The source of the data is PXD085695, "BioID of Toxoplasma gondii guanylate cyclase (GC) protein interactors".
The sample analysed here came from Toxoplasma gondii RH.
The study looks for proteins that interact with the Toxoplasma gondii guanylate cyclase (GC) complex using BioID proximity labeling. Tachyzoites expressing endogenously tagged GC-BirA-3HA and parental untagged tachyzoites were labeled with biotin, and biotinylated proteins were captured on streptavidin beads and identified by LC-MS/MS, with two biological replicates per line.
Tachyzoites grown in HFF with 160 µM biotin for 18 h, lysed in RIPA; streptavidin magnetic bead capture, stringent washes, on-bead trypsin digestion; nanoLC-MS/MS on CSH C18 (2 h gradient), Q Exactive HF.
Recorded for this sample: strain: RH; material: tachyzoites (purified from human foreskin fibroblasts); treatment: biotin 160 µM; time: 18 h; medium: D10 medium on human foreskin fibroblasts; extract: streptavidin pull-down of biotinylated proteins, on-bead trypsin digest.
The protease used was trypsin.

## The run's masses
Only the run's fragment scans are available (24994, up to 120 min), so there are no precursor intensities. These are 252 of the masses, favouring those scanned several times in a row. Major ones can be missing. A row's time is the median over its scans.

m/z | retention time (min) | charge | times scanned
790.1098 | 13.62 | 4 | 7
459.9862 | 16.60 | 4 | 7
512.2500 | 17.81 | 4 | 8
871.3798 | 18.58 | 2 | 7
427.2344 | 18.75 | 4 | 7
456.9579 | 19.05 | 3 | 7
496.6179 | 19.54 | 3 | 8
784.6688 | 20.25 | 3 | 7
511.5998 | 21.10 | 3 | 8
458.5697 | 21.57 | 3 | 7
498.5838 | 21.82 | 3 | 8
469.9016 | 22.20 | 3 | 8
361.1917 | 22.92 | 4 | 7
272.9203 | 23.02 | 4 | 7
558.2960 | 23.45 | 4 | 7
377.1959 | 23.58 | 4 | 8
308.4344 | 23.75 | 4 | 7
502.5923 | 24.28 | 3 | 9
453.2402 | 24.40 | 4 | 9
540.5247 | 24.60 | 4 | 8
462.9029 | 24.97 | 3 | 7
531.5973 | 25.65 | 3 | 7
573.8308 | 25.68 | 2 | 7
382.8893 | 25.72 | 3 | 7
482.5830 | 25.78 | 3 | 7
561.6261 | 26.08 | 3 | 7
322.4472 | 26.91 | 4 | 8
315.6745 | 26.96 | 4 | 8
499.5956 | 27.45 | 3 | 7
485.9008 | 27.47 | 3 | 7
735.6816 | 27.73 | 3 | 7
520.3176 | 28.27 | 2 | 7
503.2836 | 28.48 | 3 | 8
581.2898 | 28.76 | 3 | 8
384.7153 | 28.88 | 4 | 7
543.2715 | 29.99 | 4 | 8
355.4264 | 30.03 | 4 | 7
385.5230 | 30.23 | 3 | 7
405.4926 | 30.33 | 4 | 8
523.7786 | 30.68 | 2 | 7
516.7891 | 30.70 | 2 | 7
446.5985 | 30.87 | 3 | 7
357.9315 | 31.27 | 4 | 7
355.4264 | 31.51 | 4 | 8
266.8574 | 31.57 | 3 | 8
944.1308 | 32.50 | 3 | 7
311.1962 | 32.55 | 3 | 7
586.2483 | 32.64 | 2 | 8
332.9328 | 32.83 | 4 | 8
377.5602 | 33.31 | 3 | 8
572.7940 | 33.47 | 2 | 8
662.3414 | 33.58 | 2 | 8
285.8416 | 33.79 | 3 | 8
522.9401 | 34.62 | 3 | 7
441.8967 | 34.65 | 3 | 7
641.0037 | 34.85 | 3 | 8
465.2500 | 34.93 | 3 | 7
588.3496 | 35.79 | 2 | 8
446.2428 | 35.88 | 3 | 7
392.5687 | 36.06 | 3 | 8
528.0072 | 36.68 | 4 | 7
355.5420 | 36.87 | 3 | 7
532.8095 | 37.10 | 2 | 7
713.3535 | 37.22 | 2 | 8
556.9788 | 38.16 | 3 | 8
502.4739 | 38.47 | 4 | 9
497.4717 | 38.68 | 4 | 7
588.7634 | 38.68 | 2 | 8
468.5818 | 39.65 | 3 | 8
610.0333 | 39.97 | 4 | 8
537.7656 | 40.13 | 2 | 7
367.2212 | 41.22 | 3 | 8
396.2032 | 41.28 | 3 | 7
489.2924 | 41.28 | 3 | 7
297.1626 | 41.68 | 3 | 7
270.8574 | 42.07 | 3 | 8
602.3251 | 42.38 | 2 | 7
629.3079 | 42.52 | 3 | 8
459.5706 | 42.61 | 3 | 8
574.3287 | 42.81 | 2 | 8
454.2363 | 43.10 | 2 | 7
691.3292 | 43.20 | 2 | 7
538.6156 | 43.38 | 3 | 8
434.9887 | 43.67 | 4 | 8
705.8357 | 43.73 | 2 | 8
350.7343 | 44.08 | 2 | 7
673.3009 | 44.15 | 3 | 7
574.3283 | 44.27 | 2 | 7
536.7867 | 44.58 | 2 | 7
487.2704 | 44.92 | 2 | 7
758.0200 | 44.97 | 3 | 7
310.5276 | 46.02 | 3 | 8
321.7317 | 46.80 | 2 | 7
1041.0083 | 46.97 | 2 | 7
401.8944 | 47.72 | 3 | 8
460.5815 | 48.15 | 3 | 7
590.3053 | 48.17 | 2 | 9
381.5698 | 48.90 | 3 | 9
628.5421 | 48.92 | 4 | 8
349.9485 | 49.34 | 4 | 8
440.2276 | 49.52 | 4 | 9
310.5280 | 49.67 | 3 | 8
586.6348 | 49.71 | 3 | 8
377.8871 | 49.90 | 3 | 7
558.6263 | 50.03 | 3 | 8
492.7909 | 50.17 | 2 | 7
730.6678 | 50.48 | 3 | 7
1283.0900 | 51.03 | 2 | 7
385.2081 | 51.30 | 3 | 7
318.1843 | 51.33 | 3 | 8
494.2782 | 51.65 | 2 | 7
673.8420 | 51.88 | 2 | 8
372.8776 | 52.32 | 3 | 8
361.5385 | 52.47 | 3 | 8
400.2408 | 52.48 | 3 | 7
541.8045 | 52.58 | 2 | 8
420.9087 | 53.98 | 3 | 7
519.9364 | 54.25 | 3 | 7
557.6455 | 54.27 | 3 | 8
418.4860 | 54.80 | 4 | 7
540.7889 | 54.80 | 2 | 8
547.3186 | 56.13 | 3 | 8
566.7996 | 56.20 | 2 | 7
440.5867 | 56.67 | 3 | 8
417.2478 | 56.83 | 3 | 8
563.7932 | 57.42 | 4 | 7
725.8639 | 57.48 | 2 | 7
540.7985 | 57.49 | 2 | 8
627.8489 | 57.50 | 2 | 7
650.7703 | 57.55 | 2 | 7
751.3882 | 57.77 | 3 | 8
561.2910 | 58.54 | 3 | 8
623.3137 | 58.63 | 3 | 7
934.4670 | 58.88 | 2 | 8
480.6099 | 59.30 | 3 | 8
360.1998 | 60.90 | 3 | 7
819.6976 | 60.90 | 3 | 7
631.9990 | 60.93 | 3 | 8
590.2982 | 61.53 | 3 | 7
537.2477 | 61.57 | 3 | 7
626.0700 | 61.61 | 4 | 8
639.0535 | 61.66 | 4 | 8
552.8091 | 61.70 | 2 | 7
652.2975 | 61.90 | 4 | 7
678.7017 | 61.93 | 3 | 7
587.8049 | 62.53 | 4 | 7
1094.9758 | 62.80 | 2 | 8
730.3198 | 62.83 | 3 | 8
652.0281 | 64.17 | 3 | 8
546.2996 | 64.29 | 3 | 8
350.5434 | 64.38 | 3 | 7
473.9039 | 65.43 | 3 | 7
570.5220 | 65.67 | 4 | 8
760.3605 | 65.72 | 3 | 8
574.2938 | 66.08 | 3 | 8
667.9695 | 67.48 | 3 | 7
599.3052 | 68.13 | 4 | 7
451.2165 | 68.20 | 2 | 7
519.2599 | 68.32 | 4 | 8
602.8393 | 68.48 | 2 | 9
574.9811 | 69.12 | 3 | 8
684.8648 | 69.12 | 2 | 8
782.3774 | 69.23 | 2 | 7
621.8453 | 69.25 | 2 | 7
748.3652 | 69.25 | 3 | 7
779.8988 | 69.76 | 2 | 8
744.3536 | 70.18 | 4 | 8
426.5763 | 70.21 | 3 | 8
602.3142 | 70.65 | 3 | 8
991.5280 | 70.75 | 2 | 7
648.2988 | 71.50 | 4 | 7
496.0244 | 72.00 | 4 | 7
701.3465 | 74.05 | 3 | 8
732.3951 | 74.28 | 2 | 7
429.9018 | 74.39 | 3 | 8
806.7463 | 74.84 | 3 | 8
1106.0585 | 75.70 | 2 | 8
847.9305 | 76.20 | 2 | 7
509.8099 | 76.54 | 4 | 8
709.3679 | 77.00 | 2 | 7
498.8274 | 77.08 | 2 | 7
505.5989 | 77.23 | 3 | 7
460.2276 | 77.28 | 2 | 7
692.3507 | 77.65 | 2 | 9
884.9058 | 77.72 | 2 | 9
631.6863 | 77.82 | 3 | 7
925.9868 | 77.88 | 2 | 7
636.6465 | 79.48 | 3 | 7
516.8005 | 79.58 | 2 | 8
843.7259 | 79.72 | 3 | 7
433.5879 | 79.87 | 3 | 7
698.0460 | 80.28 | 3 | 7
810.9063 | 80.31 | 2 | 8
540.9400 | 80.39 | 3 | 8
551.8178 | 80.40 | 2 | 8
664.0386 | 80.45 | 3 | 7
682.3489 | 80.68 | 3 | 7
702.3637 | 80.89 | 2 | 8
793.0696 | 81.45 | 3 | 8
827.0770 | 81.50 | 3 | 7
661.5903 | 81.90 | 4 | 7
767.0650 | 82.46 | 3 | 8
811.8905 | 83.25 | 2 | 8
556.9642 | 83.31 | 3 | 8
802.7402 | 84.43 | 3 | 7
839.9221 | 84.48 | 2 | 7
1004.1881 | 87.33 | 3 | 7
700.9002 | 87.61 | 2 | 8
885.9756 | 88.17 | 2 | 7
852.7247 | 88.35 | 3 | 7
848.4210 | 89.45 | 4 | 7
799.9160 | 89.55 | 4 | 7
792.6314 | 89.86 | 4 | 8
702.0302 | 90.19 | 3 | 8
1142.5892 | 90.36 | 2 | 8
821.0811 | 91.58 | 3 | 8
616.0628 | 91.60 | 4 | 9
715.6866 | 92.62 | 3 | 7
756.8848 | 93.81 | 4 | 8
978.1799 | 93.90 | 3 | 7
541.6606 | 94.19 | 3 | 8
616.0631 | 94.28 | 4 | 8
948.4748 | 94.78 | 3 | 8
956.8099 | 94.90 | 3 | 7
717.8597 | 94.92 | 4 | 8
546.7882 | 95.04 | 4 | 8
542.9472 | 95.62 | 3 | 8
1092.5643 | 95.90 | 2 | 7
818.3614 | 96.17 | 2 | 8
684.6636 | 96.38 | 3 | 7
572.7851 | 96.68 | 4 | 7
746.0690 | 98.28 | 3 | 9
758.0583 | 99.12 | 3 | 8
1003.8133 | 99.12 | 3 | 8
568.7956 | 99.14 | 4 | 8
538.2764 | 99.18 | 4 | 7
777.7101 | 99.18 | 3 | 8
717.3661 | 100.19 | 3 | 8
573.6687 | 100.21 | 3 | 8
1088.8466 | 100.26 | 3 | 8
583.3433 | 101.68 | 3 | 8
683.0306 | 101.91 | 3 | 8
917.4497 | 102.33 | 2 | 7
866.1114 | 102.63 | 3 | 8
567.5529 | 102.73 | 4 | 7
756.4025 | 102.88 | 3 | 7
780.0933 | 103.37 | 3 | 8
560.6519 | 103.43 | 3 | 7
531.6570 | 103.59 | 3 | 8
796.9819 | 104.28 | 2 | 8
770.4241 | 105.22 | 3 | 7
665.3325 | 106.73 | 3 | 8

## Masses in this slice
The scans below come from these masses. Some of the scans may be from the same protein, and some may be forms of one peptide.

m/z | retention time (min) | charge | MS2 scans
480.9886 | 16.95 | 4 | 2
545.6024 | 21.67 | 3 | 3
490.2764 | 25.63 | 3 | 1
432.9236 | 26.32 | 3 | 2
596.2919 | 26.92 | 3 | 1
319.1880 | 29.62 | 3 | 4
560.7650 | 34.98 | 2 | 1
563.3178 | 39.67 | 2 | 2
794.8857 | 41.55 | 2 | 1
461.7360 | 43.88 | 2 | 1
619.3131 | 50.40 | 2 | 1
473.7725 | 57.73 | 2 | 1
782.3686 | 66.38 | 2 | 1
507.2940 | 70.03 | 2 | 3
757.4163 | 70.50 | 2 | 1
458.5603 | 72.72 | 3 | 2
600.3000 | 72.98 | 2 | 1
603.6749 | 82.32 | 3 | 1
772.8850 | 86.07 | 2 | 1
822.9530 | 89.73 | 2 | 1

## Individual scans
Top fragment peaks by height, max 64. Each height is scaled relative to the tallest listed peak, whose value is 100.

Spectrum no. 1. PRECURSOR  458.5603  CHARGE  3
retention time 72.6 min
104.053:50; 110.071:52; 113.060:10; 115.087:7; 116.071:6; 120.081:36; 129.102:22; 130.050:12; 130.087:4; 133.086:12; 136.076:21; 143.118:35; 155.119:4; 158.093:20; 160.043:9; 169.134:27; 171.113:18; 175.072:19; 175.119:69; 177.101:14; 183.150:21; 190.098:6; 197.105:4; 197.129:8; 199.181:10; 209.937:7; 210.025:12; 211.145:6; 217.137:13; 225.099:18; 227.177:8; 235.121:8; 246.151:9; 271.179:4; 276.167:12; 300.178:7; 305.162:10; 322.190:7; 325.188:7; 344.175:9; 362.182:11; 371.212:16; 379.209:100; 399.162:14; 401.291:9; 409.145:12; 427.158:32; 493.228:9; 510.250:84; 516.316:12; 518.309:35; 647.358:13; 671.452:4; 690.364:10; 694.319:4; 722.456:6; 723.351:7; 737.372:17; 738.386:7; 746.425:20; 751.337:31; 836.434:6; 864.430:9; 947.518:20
Call: DSSHPLGGLMGFR [confident, 99%]
From: Lysophospholipase, putative (BN1205_033790, B9QG70)
Peak identities: 175.12 = y1, 322.19 = y2, 379.21 = y3, 510.25 = y4, 737.37 = y7, 947.52 = y9, 427.16 = b4, 694.32 = b7, 751.34 = b8, 864.43 = b9, 158.09 = y1-NH3, 305.16 = y2-NH3, 362.18 = y3-NH3, 493.23 = y4-NH3, 409.15 = b4-H2O, 175.07 = a2, 399.16 = a4, 143.12 = internal-LG-CO, 171.11 = internal-LG, 183.15 = internal-PL-CO, 197.11 = internal-SH-CO, 211.15 = internal-PL, 225.10 = internal-SH, 235.12 = internal-HP, 325.19 = internal-PLGG, 104.05 = Imm-M, 110.07 = Imm-H, 120.08 = Imm-F

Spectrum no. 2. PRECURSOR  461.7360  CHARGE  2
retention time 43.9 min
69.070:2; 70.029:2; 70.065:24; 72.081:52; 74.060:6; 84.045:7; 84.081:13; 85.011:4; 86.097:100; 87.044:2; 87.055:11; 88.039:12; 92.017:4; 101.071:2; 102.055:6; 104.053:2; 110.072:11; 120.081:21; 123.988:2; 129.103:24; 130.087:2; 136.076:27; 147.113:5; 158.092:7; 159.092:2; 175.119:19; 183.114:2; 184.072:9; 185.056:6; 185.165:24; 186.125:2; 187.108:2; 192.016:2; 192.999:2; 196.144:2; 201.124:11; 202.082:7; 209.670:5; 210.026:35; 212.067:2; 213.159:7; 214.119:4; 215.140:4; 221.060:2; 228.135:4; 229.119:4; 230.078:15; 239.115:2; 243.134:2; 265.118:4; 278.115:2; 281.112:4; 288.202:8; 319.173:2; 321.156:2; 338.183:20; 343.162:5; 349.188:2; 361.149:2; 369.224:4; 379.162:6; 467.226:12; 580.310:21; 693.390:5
Call: NDILEYR [confident, 99%]
From: orotate phosphoribosyltransferase (BN1205_074590, B9PKU3)
Peak identities: 175.12 = y1, 338.18 = y2, 467.23 = y3, 580.31 = y4, 693.39 = y5, 230.08 = b2, 343.16 = b3, 158.09 = y1-NH3, 321.16 = y2-NH3, 212.07 = b2-H2O, 87.06 = a1, 202.08 = a2, 201.12 = internal-DI-CO, 215.14 = internal-LE-CO, 229.12 = internal-DI, 243.13 = internal-LE, 84.05 = Imm-E-H2O, 86.10 = Imm-L/I, 88.04 = Imm-D, 102.06 = Imm-E, 136.08 = Imm-Y

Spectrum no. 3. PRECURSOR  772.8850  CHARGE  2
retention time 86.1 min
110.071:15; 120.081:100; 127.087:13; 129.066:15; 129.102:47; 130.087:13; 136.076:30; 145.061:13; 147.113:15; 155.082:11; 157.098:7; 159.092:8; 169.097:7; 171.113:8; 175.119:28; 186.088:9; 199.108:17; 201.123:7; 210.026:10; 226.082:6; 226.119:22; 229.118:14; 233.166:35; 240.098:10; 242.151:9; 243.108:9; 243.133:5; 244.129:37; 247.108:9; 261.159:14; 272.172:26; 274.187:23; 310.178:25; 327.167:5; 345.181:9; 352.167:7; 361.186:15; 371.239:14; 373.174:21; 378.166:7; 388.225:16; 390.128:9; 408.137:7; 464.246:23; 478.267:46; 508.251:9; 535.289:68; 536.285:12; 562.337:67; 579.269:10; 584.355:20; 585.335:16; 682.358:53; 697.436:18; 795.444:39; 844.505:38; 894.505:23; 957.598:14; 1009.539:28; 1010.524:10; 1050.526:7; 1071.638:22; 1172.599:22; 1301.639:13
Call: SGVEYDVLFGPAYK [confident, 99%]
From: orotate phosphoribosyltransferase (BN1205_074590, B9PKU3)
Peak identities: 147.11 = y1, 310.18 = y2, 478.27 = y4, 535.29 = y5, 682.36 = y6, 795.44 = y7, 894.51 = y8, 1009.54 = y9, 1172.60 = y10, 1301.64 = y11, 145.06 = b2, 244.13 = b3, 373.17 = b4, 129.10 = y1-H2O, 130.09 = y1-NH3, 226.12 = b3-H2O, 345.18 = a4, 127.09 = internal-GP-CO, 155.08 = internal-GP, 157.10 = internal-GV, 169.10 = internal-PA, 201.12 = internal-VE-CO, 229.12 = internal-VE, 233.17 = internal-LF-CO, 261.16 = internal-LF, 378.17 = internal-YDV, 120.08 = Imm-F, 136.08 = Imm-Y
Looks chimeric with: DSSGQNLFINVVPR [z=2] - 175.12 = y1, 272.17 = y2, 371.24 = y3, 584.36 = y5, 697.44 = y6, 844.51 = y7, 1071.64 = y9

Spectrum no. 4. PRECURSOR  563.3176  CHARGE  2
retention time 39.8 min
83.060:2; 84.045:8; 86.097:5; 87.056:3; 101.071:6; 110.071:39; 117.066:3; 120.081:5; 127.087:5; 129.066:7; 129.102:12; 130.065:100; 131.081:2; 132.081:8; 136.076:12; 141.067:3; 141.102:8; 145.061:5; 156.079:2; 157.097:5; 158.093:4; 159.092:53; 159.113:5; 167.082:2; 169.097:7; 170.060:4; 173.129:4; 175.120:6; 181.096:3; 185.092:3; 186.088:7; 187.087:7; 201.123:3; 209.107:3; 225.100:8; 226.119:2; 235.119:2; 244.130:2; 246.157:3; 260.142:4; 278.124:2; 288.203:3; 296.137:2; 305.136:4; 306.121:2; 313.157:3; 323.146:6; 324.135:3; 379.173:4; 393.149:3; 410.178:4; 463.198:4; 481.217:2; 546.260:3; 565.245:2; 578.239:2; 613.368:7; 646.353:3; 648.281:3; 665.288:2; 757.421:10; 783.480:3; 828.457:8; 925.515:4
Call: VTPAGSPVELR [fairly confident, 90%]
From: fructose-bisphosphatase (BN1205_043910, B6KIC4)
Peak identities: 175.12 = y1, 288.20 = y2, 613.37 = y5, 757.42 = y7, 828.46 = y8, 925.52 = y9, 201.12 = b2, 158.09 = y1-NH3, 173.13 = a2, 84.05 = Imm-E-H2O, 86.10 = Imm-L/I

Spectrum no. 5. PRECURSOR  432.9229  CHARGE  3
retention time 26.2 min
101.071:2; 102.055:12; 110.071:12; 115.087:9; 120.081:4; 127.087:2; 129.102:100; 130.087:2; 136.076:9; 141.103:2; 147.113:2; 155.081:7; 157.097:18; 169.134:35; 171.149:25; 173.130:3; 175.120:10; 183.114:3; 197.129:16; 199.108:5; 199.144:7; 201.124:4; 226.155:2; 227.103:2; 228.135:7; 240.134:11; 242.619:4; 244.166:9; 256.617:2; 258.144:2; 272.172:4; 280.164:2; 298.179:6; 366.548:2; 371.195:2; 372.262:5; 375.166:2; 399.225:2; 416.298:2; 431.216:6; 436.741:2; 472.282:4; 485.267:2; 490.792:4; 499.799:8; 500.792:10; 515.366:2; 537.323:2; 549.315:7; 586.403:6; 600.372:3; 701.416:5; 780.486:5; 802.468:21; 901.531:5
Call: GVAAPVTTVEKPK [confident, 99%]
From: Uncharacterized protein (BN1205_024640, V4ZPQ9)
Peak identities: 147.11 = y1, 244.17 = y2, 372.26 = y3, 600.37 = y5, 701.42 = y6, 802.47 = y7, 901.53 = y8, 499.80 = y9^2, 157.10 = b2, 228.14 = b3, 130.09 = y1-NH3, 226.16 = y2-H2O, 490.79 = y9-H2O^2, 129.10 = a2, 169.13 = internal-PV-CO, 173.13 = internal-VT-CO, 183.11 = internal-VT-H2O, 197.13 = internal-PV, 201.12 = internal-VT, 240.13 = internal-AAP, 258.14 = internal-EK, 280.16 = internal-PVT-H2O, 298.18 = internal-PVT, 399.23 = internal-PVTT, 431.22 = internal-TTVE, 102.06 = Imm-E
Looks chimeric with: VVPGYGHAVLRK [z=3] - 199.14 = b2, 416.30 = y3, 515.37 = y4, 586.40 = y5, 780.49 = y7

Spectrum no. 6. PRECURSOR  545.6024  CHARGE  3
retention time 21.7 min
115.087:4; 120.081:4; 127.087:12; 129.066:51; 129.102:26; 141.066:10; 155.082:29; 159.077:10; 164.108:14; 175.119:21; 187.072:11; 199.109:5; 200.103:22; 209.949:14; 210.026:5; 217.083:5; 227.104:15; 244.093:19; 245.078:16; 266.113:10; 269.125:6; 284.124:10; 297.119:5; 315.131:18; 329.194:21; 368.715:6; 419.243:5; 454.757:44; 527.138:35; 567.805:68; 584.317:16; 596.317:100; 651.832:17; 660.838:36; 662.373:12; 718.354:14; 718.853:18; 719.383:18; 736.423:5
Call: AGADEGPEATGPPRPGR [confident, 99%]
From: Amine-terminal region of chorein, A TM vesicle-mediated sorter (TGVEG_291180, V4ZJ80)
Peak identities: 175.12 = y1, 329.19 = y3, 736.42 = y7, 368.72 = y7^2, 419.24 = y8^2, 454.76 = y9^2, 567.81 = y11^2, 596.32 = y12^2, 660.84 = y13^2, 718.35 = y14^2, 129.07 = b2, 200.10 = b3, 315.13 = b4, 662.37 = y6-NH3, 651.83 = y13-H2O^2, 297.12 = b4-H2O, 127.09 = internal-GP-CO, 141.07 = internal-TG-H2O, 155.08 = internal-GP, 159.08 = internal-TG, 187.07 = internal-AD, 199.11 = internal-PE-CO, 217.08 = internal-DE-CO, 227.10 = internal-PE, 244.09 = internal-GAD, 245.08 = internal-DE, 266.11 = internal-EGP-H2O, 284.12 = internal-EGP, 718.85 = y14^2 M+1

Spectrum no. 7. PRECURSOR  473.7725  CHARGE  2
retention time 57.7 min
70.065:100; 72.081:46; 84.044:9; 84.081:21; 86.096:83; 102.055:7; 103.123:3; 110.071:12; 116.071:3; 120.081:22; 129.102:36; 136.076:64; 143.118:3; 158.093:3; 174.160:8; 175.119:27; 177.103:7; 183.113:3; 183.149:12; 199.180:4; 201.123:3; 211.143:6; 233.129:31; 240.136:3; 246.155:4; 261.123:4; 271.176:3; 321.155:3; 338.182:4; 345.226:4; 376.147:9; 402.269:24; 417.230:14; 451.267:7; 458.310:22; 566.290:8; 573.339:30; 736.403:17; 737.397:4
Call: LPYDLVAR [confident, 99%]
From: GMP synthase [glutamine-hydrolyzing] (BN1205_025130, A0A0F7UX22)
Peak identities: 175.12 = y1, 246.16 = y2, 345.23 = y3, 458.31 = y4, 573.34 = y5, 736.40 = y6, 417.23 = y7^2, 211.14 = b2, 158.09 = y1-NH3, 183.15 = a2, 233.13 = internal-PY-CO, 261.12 = internal-PY, 70.07 = Imm-P, 72.08 = Imm-V, 86.10 = Imm-L/I, 136.08 = Imm-Y

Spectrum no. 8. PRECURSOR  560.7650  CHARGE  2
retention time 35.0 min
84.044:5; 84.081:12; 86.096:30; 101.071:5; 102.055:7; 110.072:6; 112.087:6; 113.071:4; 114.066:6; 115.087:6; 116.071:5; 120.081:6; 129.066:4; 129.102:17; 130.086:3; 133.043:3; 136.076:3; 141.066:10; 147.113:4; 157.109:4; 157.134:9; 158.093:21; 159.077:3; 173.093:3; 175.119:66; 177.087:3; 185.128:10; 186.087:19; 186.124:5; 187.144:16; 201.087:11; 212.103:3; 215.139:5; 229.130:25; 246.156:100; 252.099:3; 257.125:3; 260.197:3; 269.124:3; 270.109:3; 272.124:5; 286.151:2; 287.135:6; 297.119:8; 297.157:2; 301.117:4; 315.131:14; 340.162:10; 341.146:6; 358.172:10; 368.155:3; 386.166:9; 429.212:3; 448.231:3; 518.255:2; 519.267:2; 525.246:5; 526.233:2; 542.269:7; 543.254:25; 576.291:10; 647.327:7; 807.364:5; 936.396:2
Call: LAEC(cam)AGASWR [confident, 99%]
From: Amine-terminal region of chorein, A TM vesicle-mediated sorter (TGVEG_291180, V4ZJ80)
Peak identities: 175.12 = y1, 448.23 = y3, 519.27 = y4, 576.29 = y5, 647.33 = y6, 807.36 = y7, 936.40 = y8, 185.13 = b2, 157.11 = y1-H2O, 158.09 = y1-NH3, 157.13 = a2, 287.14 = internal-AGAS, 84.04 = Imm-E-H2O, 86.10 = Imm-L/I, 102.06 = Imm-E, 112.09 = Imm-R-NH3, 133.04 = Imm-C(cam)

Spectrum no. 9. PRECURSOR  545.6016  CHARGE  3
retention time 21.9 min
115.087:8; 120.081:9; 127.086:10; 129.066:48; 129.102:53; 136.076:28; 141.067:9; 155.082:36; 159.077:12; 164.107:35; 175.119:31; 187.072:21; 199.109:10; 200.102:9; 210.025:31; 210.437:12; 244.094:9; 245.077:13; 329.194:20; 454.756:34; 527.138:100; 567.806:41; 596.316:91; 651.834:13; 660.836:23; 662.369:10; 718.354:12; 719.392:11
Same precursor as scan 6 and at about the same time. The peaks in common include that scan's b3, y1, y3, y9^2, y11^2, y12^2, y13^2 and y14^2.
Call: AGADEGPEATGPPRPGR [confident, 99%]
From: Amine-terminal region of chorein, A TM vesicle-mediated sorter (TGVEG_291180, V4ZJ80)
Peak identities: 175.12 = y1, 329.19 = y3, 454.76 = y9^2, 567.81 = y11^2, 596.32 = y12^2, 660.84 = y13^2, 718.35 = y14^2, 129.07 = b2, 200.10 = b3, 662.37 = y6-NH3, 719.39 = y7-NH3, 651.83 = y13-H2O^2, 127.09 = internal-GP-CO, 141.07 = internal-TG-H2O, 155.08 = internal-GP, 159.08 = internal-TG, 187.07 = internal-AD, 244.09 = internal-GAD, 245.08 = internal-DE

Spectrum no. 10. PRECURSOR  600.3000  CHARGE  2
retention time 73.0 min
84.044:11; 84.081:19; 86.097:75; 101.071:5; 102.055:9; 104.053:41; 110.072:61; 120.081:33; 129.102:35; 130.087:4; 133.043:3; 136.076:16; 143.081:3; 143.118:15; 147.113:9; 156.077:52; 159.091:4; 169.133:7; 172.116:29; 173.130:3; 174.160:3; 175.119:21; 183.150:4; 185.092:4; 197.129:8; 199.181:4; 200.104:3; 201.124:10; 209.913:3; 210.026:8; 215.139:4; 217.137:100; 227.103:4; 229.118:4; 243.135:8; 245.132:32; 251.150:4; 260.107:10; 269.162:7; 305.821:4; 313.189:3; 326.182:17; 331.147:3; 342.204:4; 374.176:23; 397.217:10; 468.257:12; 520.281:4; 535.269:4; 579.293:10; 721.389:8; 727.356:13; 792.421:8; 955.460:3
Call: MLEVMQAAGLH [confident, 99%]
From: Succinate--CoA ligase [ADP-forming] subunit alpha, mitochondrial (BN1205_084010, B9PTH6)
Peak identities: 156.08 = y1, 269.16 = y2, 326.18 = y3, 397.22 = y4, 468.26 = y5, 727.36 = y7, 955.46 = y9, 245.13 = b2, 374.18 = b3, 251.15 = y2-H2O, 579.29 = y6-NH3, 217.14 = a2, 143.08 = internal-AA, 200.10 = internal-QA, 201.12 = internal-EV-CO, 215.14 = internal-LE-CO, 229.12 = internal-EV, 243.14 = internal-LE, 260.11 = internal-MQ, 313.19 = internal-AAGL, 342.20 = internal-LEV, 84.04 = Imm-E-H2O, 86.10 = Imm-L/I, 101.07 = Imm-Q, 102.06 = Imm-E, 104.05 = Imm-M, 110.07 = Imm-H

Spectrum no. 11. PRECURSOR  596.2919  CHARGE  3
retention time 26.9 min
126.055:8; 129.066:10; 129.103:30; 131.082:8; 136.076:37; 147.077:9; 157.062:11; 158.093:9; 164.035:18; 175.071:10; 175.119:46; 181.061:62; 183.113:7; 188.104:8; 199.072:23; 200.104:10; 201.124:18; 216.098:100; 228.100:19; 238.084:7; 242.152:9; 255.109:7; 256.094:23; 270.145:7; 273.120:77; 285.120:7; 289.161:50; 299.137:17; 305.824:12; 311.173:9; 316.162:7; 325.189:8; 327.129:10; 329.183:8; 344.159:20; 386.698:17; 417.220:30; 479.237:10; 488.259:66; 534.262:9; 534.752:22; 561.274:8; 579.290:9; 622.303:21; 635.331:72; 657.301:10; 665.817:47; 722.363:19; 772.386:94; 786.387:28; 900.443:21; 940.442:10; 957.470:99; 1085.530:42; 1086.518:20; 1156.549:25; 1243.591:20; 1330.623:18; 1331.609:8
Call: SQGALSSAQGQHFAQGGR [confident, 99%]
From: Uncharacterized protein (BN1205_024640, V4ZPQ9)
Peak identities: 175.12 = y1, 289.16 = y3, 417.22 = y4, 488.26 = y5, 635.33 = y6, 772.39 = y7, 386.70 = y7^2, 900.44 = y8, 957.47 = y9, 479.24 = y9^2, 1085.53 = y10, 1156.55 = y11, 1243.59 = y12, 622.30 = y12^2, 1330.62 = y13, 665.82 = y13^2, 722.36 = y14^2, 786.39 = y16^2, 216.10 = b2, 273.12 = b3, 344.16 = b4, 158.09 = y1-NH3, 940.44 = y9-NH3, 534.75 = y10-NH3^2, 657.30 = y13-NH3^2, 199.07 = b2-NH3, 255.11 = b3-H2O, 256.09 = b3-NH3, 327.13 = b4-NH3, 188.10 = a2, 316.16 = a4, 129.07 = internal-GA, 147.08 = internal-SS-CO, 157.06 = internal-SS-H2O, 175.07 = internal-SS, 183.11 = internal-LS-H2O, 200.10 = internal-AQ, 201.12 = internal-LS, 242.15 = internal-GAL, 329.18 = internal-GALS

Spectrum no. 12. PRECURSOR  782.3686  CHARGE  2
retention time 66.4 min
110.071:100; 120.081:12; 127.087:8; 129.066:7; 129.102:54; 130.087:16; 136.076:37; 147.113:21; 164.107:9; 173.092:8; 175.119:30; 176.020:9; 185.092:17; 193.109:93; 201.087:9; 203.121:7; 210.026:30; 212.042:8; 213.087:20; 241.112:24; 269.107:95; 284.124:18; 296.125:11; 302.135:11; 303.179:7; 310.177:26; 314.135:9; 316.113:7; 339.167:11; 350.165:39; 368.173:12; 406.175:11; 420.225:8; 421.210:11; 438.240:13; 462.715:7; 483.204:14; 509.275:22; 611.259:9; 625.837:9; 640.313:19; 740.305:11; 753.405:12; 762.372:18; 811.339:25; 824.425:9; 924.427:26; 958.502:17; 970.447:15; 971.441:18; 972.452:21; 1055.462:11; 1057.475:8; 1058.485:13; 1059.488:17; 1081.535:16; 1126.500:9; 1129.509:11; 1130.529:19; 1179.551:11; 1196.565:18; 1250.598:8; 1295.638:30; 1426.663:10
Call: HMVDGAEALMAQYK [confident, 99%]
From: fructose-bisphosphatase (BN1205_043910, B6KIC4)
Peak identities: 147.11 = y1, 310.18 = y2, 438.24 = y3, 509.28 = y4, 640.31 = y5, 753.41 = y6, 824.43 = y7, 1081.54 = y10, 1196.57 = y11, 1295.64 = y12, 1426.66 = y13, 269.11 = b2, 368.17 = b3, 483.20 = b4, 611.26 = b6, 740.31 = b7, 811.34 = b8, 406.18 = b8^2, 924.43 = b9, 462.72 = b9^2, 1055.46 = b10, 1126.50 = b11, 129.10 = y1-H2O, 130.09 = y1-NH3, 420.23 = y3-H2O, 421.21 = y3-NH3, 1179.55 = y11-NH3, 350.17 = b3-H2O, 241.11 = a2, 129.07 = internal-GA, 173.09 = internal-AE-CO, 201.09 = internal-AE, 110.07 = Imm-H, 136.08 = Imm-Y

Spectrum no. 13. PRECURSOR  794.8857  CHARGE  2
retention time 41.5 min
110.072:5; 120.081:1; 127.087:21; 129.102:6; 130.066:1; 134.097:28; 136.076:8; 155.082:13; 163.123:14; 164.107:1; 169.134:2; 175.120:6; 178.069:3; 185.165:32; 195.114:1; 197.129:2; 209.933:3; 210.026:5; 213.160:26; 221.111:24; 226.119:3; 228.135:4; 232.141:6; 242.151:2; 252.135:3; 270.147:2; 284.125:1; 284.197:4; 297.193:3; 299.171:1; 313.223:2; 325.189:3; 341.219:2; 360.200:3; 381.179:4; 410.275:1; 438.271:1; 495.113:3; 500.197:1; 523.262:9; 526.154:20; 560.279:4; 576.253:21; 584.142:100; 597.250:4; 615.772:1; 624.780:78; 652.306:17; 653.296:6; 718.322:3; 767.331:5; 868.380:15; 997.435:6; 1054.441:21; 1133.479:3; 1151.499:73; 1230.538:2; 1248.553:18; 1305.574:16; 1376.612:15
Call: VLAGPPGETDEYQGR [confident, 99%]
From: orotate phosphoribosyltransferase (BN1205_074590, B9PKU3)
Peak identities: 175.12 = y1, 232.14 = y2, 360.20 = y3, 523.26 = y4, 652.31 = y5, 767.33 = y6, 868.38 = y7, 1054.44 = y9, 1151.50 = y10, 576.25 = y10^2, 1248.55 = y11, 624.78 = y11^2, 1305.57 = y12, 653.30 = y12^2, 1376.61 = y13, 213.16 = b2, 284.20 = b3, 341.22 = b4, 438.27 = b5, 1133.48 = y10-H2O, 1230.54 = y11-H2O, 615.77 = y11-H2O^2, 185.17 = a2, 313.22 = a4, 410.28 = a5, 127.09 = internal-GP-CO, 155.08 = internal-GP, 195.11 = internal-PP, 226.12 = internal-AGP, 242.15 = internal-LAG, 252.14 = internal-GPP, 284.13 = internal-PGE, 381.18 = internal-PPGE, 500.20 = internal-PGETD, 597.25 = internal-PPGETD, 136.08 = Imm-Y

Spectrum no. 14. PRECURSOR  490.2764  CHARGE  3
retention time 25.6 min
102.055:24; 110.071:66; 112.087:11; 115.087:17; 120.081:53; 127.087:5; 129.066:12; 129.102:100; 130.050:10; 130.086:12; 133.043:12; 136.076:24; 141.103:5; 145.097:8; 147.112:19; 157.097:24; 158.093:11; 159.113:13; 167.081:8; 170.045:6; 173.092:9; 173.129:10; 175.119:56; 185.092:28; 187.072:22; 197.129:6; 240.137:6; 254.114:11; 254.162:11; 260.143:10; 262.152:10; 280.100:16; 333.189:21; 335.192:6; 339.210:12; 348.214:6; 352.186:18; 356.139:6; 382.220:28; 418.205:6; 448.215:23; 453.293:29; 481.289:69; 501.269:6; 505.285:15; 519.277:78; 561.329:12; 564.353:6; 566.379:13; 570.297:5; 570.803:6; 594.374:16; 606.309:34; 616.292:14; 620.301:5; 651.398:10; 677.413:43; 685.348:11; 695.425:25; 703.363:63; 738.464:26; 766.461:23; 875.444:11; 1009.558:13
Call: RPQVITAPSPSSTK [confident, 99%]
From: Amine-terminal region of chorein, A TM vesicle-mediated sorter (BN1205_091770, A0A125YS52)
Peak identities: 147.11 = y1, 335.19 = y3, 519.28 = y5, 260.14 = y5^2, 606.31 = y6, 703.36 = y7, 352.19 = y7^2, 875.44 = y9, 254.16 = b2, 382.22 = b3, 481.29 = b4, 594.37 = b5, 695.43 = b6, 348.21 = b6^2, 766.46 = b7, 129.10 = y1-H2O, 130.09 = y1-NH3, 501.27 = y5-H2O, 685.35 = y7-H2O, 677.41 = b6-H2O, 339.21 = b6-H2O^2, 453.29 = a4, 566.38 = a5, 738.46 = a7, 112.09 = Imm-R-NH3

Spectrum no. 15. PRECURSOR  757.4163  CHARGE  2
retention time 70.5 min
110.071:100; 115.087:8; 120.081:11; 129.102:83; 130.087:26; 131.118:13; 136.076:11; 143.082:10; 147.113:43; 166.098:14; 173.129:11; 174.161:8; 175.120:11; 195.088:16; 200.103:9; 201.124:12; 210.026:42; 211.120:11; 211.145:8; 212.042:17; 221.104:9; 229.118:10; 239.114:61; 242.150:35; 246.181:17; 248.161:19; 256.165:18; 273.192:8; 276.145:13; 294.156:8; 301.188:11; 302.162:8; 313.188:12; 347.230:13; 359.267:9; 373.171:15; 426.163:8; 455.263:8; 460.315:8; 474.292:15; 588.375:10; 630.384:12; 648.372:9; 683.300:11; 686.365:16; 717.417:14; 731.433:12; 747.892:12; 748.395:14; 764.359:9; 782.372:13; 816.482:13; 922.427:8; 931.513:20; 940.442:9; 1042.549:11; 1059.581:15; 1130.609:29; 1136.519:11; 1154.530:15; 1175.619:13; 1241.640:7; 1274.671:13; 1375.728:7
Call: AALQAQDVEQLVTK [confident, 99%]
From: Brix domain-containing protein (BN1205_021180, B9Q483)
Peak identities: 147.11 = y1, 248.16 = y2, 347.23 = y3, 460.32 = y4, 588.38 = y5, 717.42 = y6, 816.48 = y7, 931.51 = y8, 1059.58 = y9, 1130.61 = y10, 143.08 = b2, 256.17 = b3, 455.26 = b5, 129.10 = y1-H2O, 130.09 = y1-NH3, 1042.55 = y9-NH3, 1241.64 = y11-NH3, 115.09 = a2, 313.19 = internal-ALQ

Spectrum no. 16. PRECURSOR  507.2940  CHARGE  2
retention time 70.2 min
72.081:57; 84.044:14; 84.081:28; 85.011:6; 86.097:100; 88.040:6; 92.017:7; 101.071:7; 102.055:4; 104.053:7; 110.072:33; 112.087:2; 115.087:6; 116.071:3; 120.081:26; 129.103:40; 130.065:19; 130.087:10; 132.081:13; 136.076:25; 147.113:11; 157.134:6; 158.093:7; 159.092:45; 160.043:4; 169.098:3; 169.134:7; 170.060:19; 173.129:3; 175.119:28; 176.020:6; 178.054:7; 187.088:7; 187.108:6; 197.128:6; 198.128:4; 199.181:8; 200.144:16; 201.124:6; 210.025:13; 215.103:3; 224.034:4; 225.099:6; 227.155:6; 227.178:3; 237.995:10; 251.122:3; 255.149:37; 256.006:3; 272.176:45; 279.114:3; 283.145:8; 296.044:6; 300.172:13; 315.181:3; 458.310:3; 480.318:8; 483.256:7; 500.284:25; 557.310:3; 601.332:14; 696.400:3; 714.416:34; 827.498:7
Call: WLLTPVER [confident, 99%]
From: Lysophospholipase, putative (BN1205_033790, B9QG70)
Peak identities: 175.12 = y1, 500.28 = y4, 601.33 = y5, 714.42 = y6, 827.50 = y7, 300.17 = b2, 158.09 = y1-NH3, 483.26 = y4-NH3, 696.40 = y6-H2O, 272.18 = a2, 169.13 = internal-PV-CO, 197.13 = internal-PV, 199.18 = internal-LL-CO, 227.18 = internal-LL, 72.08 = Imm-V, 84.04 = Imm-E-H2O, 86.10 = Imm-L/I, 102.06 = Imm-E, 112.09 = Imm-R-NH3, 159.09 = Imm-W

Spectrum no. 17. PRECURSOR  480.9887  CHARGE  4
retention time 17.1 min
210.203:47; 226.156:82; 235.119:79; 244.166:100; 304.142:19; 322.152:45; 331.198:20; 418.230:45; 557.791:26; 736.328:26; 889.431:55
Call: SPHPTSEAPKVENESSPK [fairly confident, 90%]
From: Uncharacterized protein (BN1205_024640, V4ZPQ9)
Peak identities: 244.17 = y2, 331.20 = y3, 418.23 = y4, 889.43 = y8, 557.79 = y10^2, 322.15 = b3, 304.14 = b6^2, 736.33 = b7, 226.16 = y2-H2O, 235.12 = internal-PH

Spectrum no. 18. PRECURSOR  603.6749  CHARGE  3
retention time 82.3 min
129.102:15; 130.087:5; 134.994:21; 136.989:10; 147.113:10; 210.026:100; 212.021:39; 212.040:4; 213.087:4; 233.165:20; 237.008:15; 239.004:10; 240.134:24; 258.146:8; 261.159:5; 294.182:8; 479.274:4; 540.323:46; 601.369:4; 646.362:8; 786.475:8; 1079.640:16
Call: GSIFIPDPPRQPPLFK [fairly confident, 90%]
From: fructose-bisphosphatase (BN1205_043910, B6KIC4)
Peak identities: 147.11 = y1, 294.18 = y2, 601.37 = y5, 1079.64 = y9, 540.32 = y9^2, 646.36 = y11^2, 258.15 = b3, 129.10 = y1-H2O, 130.09 = y1-NH3, 240.13 = b3-H2O, 479.27 = internal-PPRQ

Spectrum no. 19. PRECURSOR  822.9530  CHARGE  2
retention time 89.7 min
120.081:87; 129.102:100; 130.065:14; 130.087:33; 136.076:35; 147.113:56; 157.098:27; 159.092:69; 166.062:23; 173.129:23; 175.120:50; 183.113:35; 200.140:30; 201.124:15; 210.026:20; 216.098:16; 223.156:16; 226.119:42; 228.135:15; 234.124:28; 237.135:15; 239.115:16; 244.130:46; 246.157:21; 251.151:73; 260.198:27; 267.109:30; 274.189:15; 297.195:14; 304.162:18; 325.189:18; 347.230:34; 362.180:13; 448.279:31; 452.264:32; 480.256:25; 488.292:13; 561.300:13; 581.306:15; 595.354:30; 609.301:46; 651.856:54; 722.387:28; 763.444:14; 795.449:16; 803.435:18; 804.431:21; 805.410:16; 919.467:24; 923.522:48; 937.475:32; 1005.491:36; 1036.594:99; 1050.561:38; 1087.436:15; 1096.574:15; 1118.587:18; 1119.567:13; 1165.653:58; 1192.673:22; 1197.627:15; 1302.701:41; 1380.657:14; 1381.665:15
Call: GVSVHEISQIFTSIK [confident, 99%]
From: fructose-bisphosphatase (BN1205_043910, B6KIC4)
Peak identities: 147.11 = y1, 260.20 = y2, 347.23 = y3, 448.28 = y4, 595.35 = y5, 923.52 = y8, 1036.59 = y9, 1165.65 = y10, 1302.70 = y11, 651.86 = y11^2, 157.10 = b2, 244.13 = b3, 480.26 = b5, 609.30 = b6, 722.39 = b7, 937.48 = b9, 1050.56 = b10, 1197.63 = b11, 130.09 = y1-NH3, 226.12 = b3-H2O, 325.19 = b4-H2O, 919.47 = b9-H2O, 129.10 = a2, 452.26 = a5, 581.31 = a6, 173.13 = internal-IS-CO, 183.11 = internal-IS-H2O, 201.12 = internal-IS, 216.10 = internal-SQ, 237.14 = internal-VH, 239.12 = internal-HE-CO, 267.11 = internal-HE, 120.08 = Imm-F

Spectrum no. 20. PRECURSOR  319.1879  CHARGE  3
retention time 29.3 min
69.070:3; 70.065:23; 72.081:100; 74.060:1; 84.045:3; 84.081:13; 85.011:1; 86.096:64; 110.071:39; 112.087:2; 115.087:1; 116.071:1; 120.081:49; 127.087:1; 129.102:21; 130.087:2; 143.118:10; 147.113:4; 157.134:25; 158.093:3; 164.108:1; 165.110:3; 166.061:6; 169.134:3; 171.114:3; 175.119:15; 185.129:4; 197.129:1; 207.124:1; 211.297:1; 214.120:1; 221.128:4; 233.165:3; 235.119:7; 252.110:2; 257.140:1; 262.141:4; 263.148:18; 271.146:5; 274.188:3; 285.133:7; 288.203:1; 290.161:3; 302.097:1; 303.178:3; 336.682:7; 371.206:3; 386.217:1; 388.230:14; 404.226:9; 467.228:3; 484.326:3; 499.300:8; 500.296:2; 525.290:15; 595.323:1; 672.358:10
Call: VAIFHNVR [confident, 99%]
From: Lysophospholipase, putative (BN1205_033790, B9QG70)
Peak identities: 175.12 = y1, 274.19 = y2, 388.23 = y3, 525.29 = y4, 263.15 = y4^2, 672.36 = y5, 336.68 = y5^2, 171.11 = b2, 158.09 = y1-NH3, 371.21 = y3-NH3, 143.12 = a2, 157.13 = internal-AI-CO, 185.13 = internal-AI, 214.12 = internal-NV, 252.11 = internal-HN, 257.14 = internal-FH-CO, 285.13 = internal-FH, 72.08 = Imm-V, 86.10 = Imm-L/I, 110.07 = Imm-H, 112.09 = Imm-R-NH3, 120.08 = Imm-F

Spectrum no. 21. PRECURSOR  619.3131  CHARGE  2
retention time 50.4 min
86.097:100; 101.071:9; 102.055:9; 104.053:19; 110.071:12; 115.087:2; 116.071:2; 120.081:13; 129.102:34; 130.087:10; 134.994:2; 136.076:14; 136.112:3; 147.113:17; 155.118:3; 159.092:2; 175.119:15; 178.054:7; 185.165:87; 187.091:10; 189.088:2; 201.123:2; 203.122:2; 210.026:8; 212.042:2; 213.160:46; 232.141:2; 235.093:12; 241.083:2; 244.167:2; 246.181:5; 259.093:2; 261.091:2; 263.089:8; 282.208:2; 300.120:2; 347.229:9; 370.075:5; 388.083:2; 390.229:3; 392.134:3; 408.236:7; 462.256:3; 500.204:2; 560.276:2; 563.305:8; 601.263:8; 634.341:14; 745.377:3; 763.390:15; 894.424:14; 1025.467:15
Call: IVMMEATDTVK [confident, 99%]
From: Lysophospholipase, putative (BN1205_033790, B9QG70)
Peak identities: 147.11 = y1, 246.18 = y2, 347.23 = y3, 462.26 = y4, 563.31 = y5, 634.34 = y6, 763.39 = y7, 894.42 = y8, 1025.47 = y9, 213.16 = b2, 129.10 = y1-H2O, 130.09 = y1-NH3, 745.38 = y7-H2O, 185.17 = a2, 201.12 = internal-TV, 235.09 = internal-MM-CO, 261.09 = internal-ME, 263.09 = internal-MM, 392.13 = internal-MME, 86.10 = Imm-L/I, 102.06 = Imm-E, 104.05 = Imm-M

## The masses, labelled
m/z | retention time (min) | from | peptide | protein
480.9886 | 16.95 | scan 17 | SPHPTSEAPKVENESSPK | Uncharacterized protein (V4ZPQ9)
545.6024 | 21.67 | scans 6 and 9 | AGADEGPEATGPPRPGR | Amine-terminal region of chorein, A TM vesicle-mediated sorter (V4ZJ80)
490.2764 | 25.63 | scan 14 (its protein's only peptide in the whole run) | RPQVITAPSPSSTK | Amine-terminal region of chorein, A TM vesicle-mediated sorter (A0A125YS52) (rests on one peptide)
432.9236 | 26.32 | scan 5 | GVAAPVTTVEKPK | Uncharacterized protein (V4ZPQ9)
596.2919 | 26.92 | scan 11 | SQGALSSAQGQHFAQGGR | Uncharacterized protein (V4ZPQ9)
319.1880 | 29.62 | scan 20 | VAIFHNVR | Lysophospholipase, putative (B9QG70)
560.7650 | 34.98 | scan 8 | LAEC(cam)AGASWR | Amine-terminal region of chorein, A TM vesicle-mediated sorter (V4ZJ80)
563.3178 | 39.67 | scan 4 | VTPAGSPVELR | fructose-bisphosphatase (B6KIC4)
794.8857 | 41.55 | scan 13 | VLAGPPGETDEYQGR | orotate phosphoribosyltransferase (B9PKU3)
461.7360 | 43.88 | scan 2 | NDILEYR | orotate phosphoribosyltransferase (B9PKU3)
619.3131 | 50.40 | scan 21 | IVMMEATDTVK | Lysophospholipase, putative (B9QG70)
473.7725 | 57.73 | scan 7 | LPYDLVAR | GMP synthase [glutamine-hydrolyzing] (A0A0F7UX22)
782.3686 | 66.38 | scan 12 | HMVDGAEALMAQYK | fructose-bisphosphatase (B6KIC4)
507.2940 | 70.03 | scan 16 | WLLTPVER | Lysophospholipase, putative (B9QG70)
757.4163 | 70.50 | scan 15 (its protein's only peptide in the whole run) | AALQAQDVEQLVTK | Brix domain-containing protein (B9Q483) (rests on one peptide)
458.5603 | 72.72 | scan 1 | DSSHPLGGLMGFR | Lysophospholipase, putative (B9QG70)
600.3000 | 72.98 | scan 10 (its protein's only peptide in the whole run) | MLEVMQAAGLH | Succinate--CoA ligase [ADP-forming] subunit alpha, mitochondrial (B9PTH6) (rests on one peptide)
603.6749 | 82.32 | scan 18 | GSIFIPDPPRQPPLFK | fructose-bisphosphatase (B6KIC4)
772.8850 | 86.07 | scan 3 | SGVEYDVLFGPAYK | orotate phosphoribosyltransferase (B9PKU3)
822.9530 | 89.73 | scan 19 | GVSVHEISQIFTSIK | fructose-bisphosphatase (B6KIC4)

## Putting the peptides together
- Scans 1, 16, 20 and 21: 4 peptides of Lysophospholipase, putative (BN1205_033790, B9QG70). These scans cover residues 57-64, 338-350, 397-404 and 784-794 of its 955 residues.
- Scans 2, 3 and 13: 3 peptides of orotate phosphoribosyltransferase (BN1205_074590, B9PKU3). These scans cover residues 17-31, 92-105 and 263-269 of its 283 residues.
- Scans 4, 12, 18 and 19: 4 peptides of fructose-bisphosphatase (BN1205_043910, B6KIC4). These scans cover residues 16-31, 53-67, 171-181 and 348-361 of its 388 residues.
- Scans 5, 11 and 17: 3 peptides of Uncharacterized protein (BN1205_024640, V4ZPQ9). These scans cover residues 393-410, 603-615 and 753-770 of its 1528 residues.
- Scans 6, 8 and 9: 2 peptides of Amine-terminal region of chorein, A TM vesicle-mediated sorter (TGVEG_291180, V4ZJ80). These scans cover residues 1075-1091 and 2204-2213 of its 5383 residues.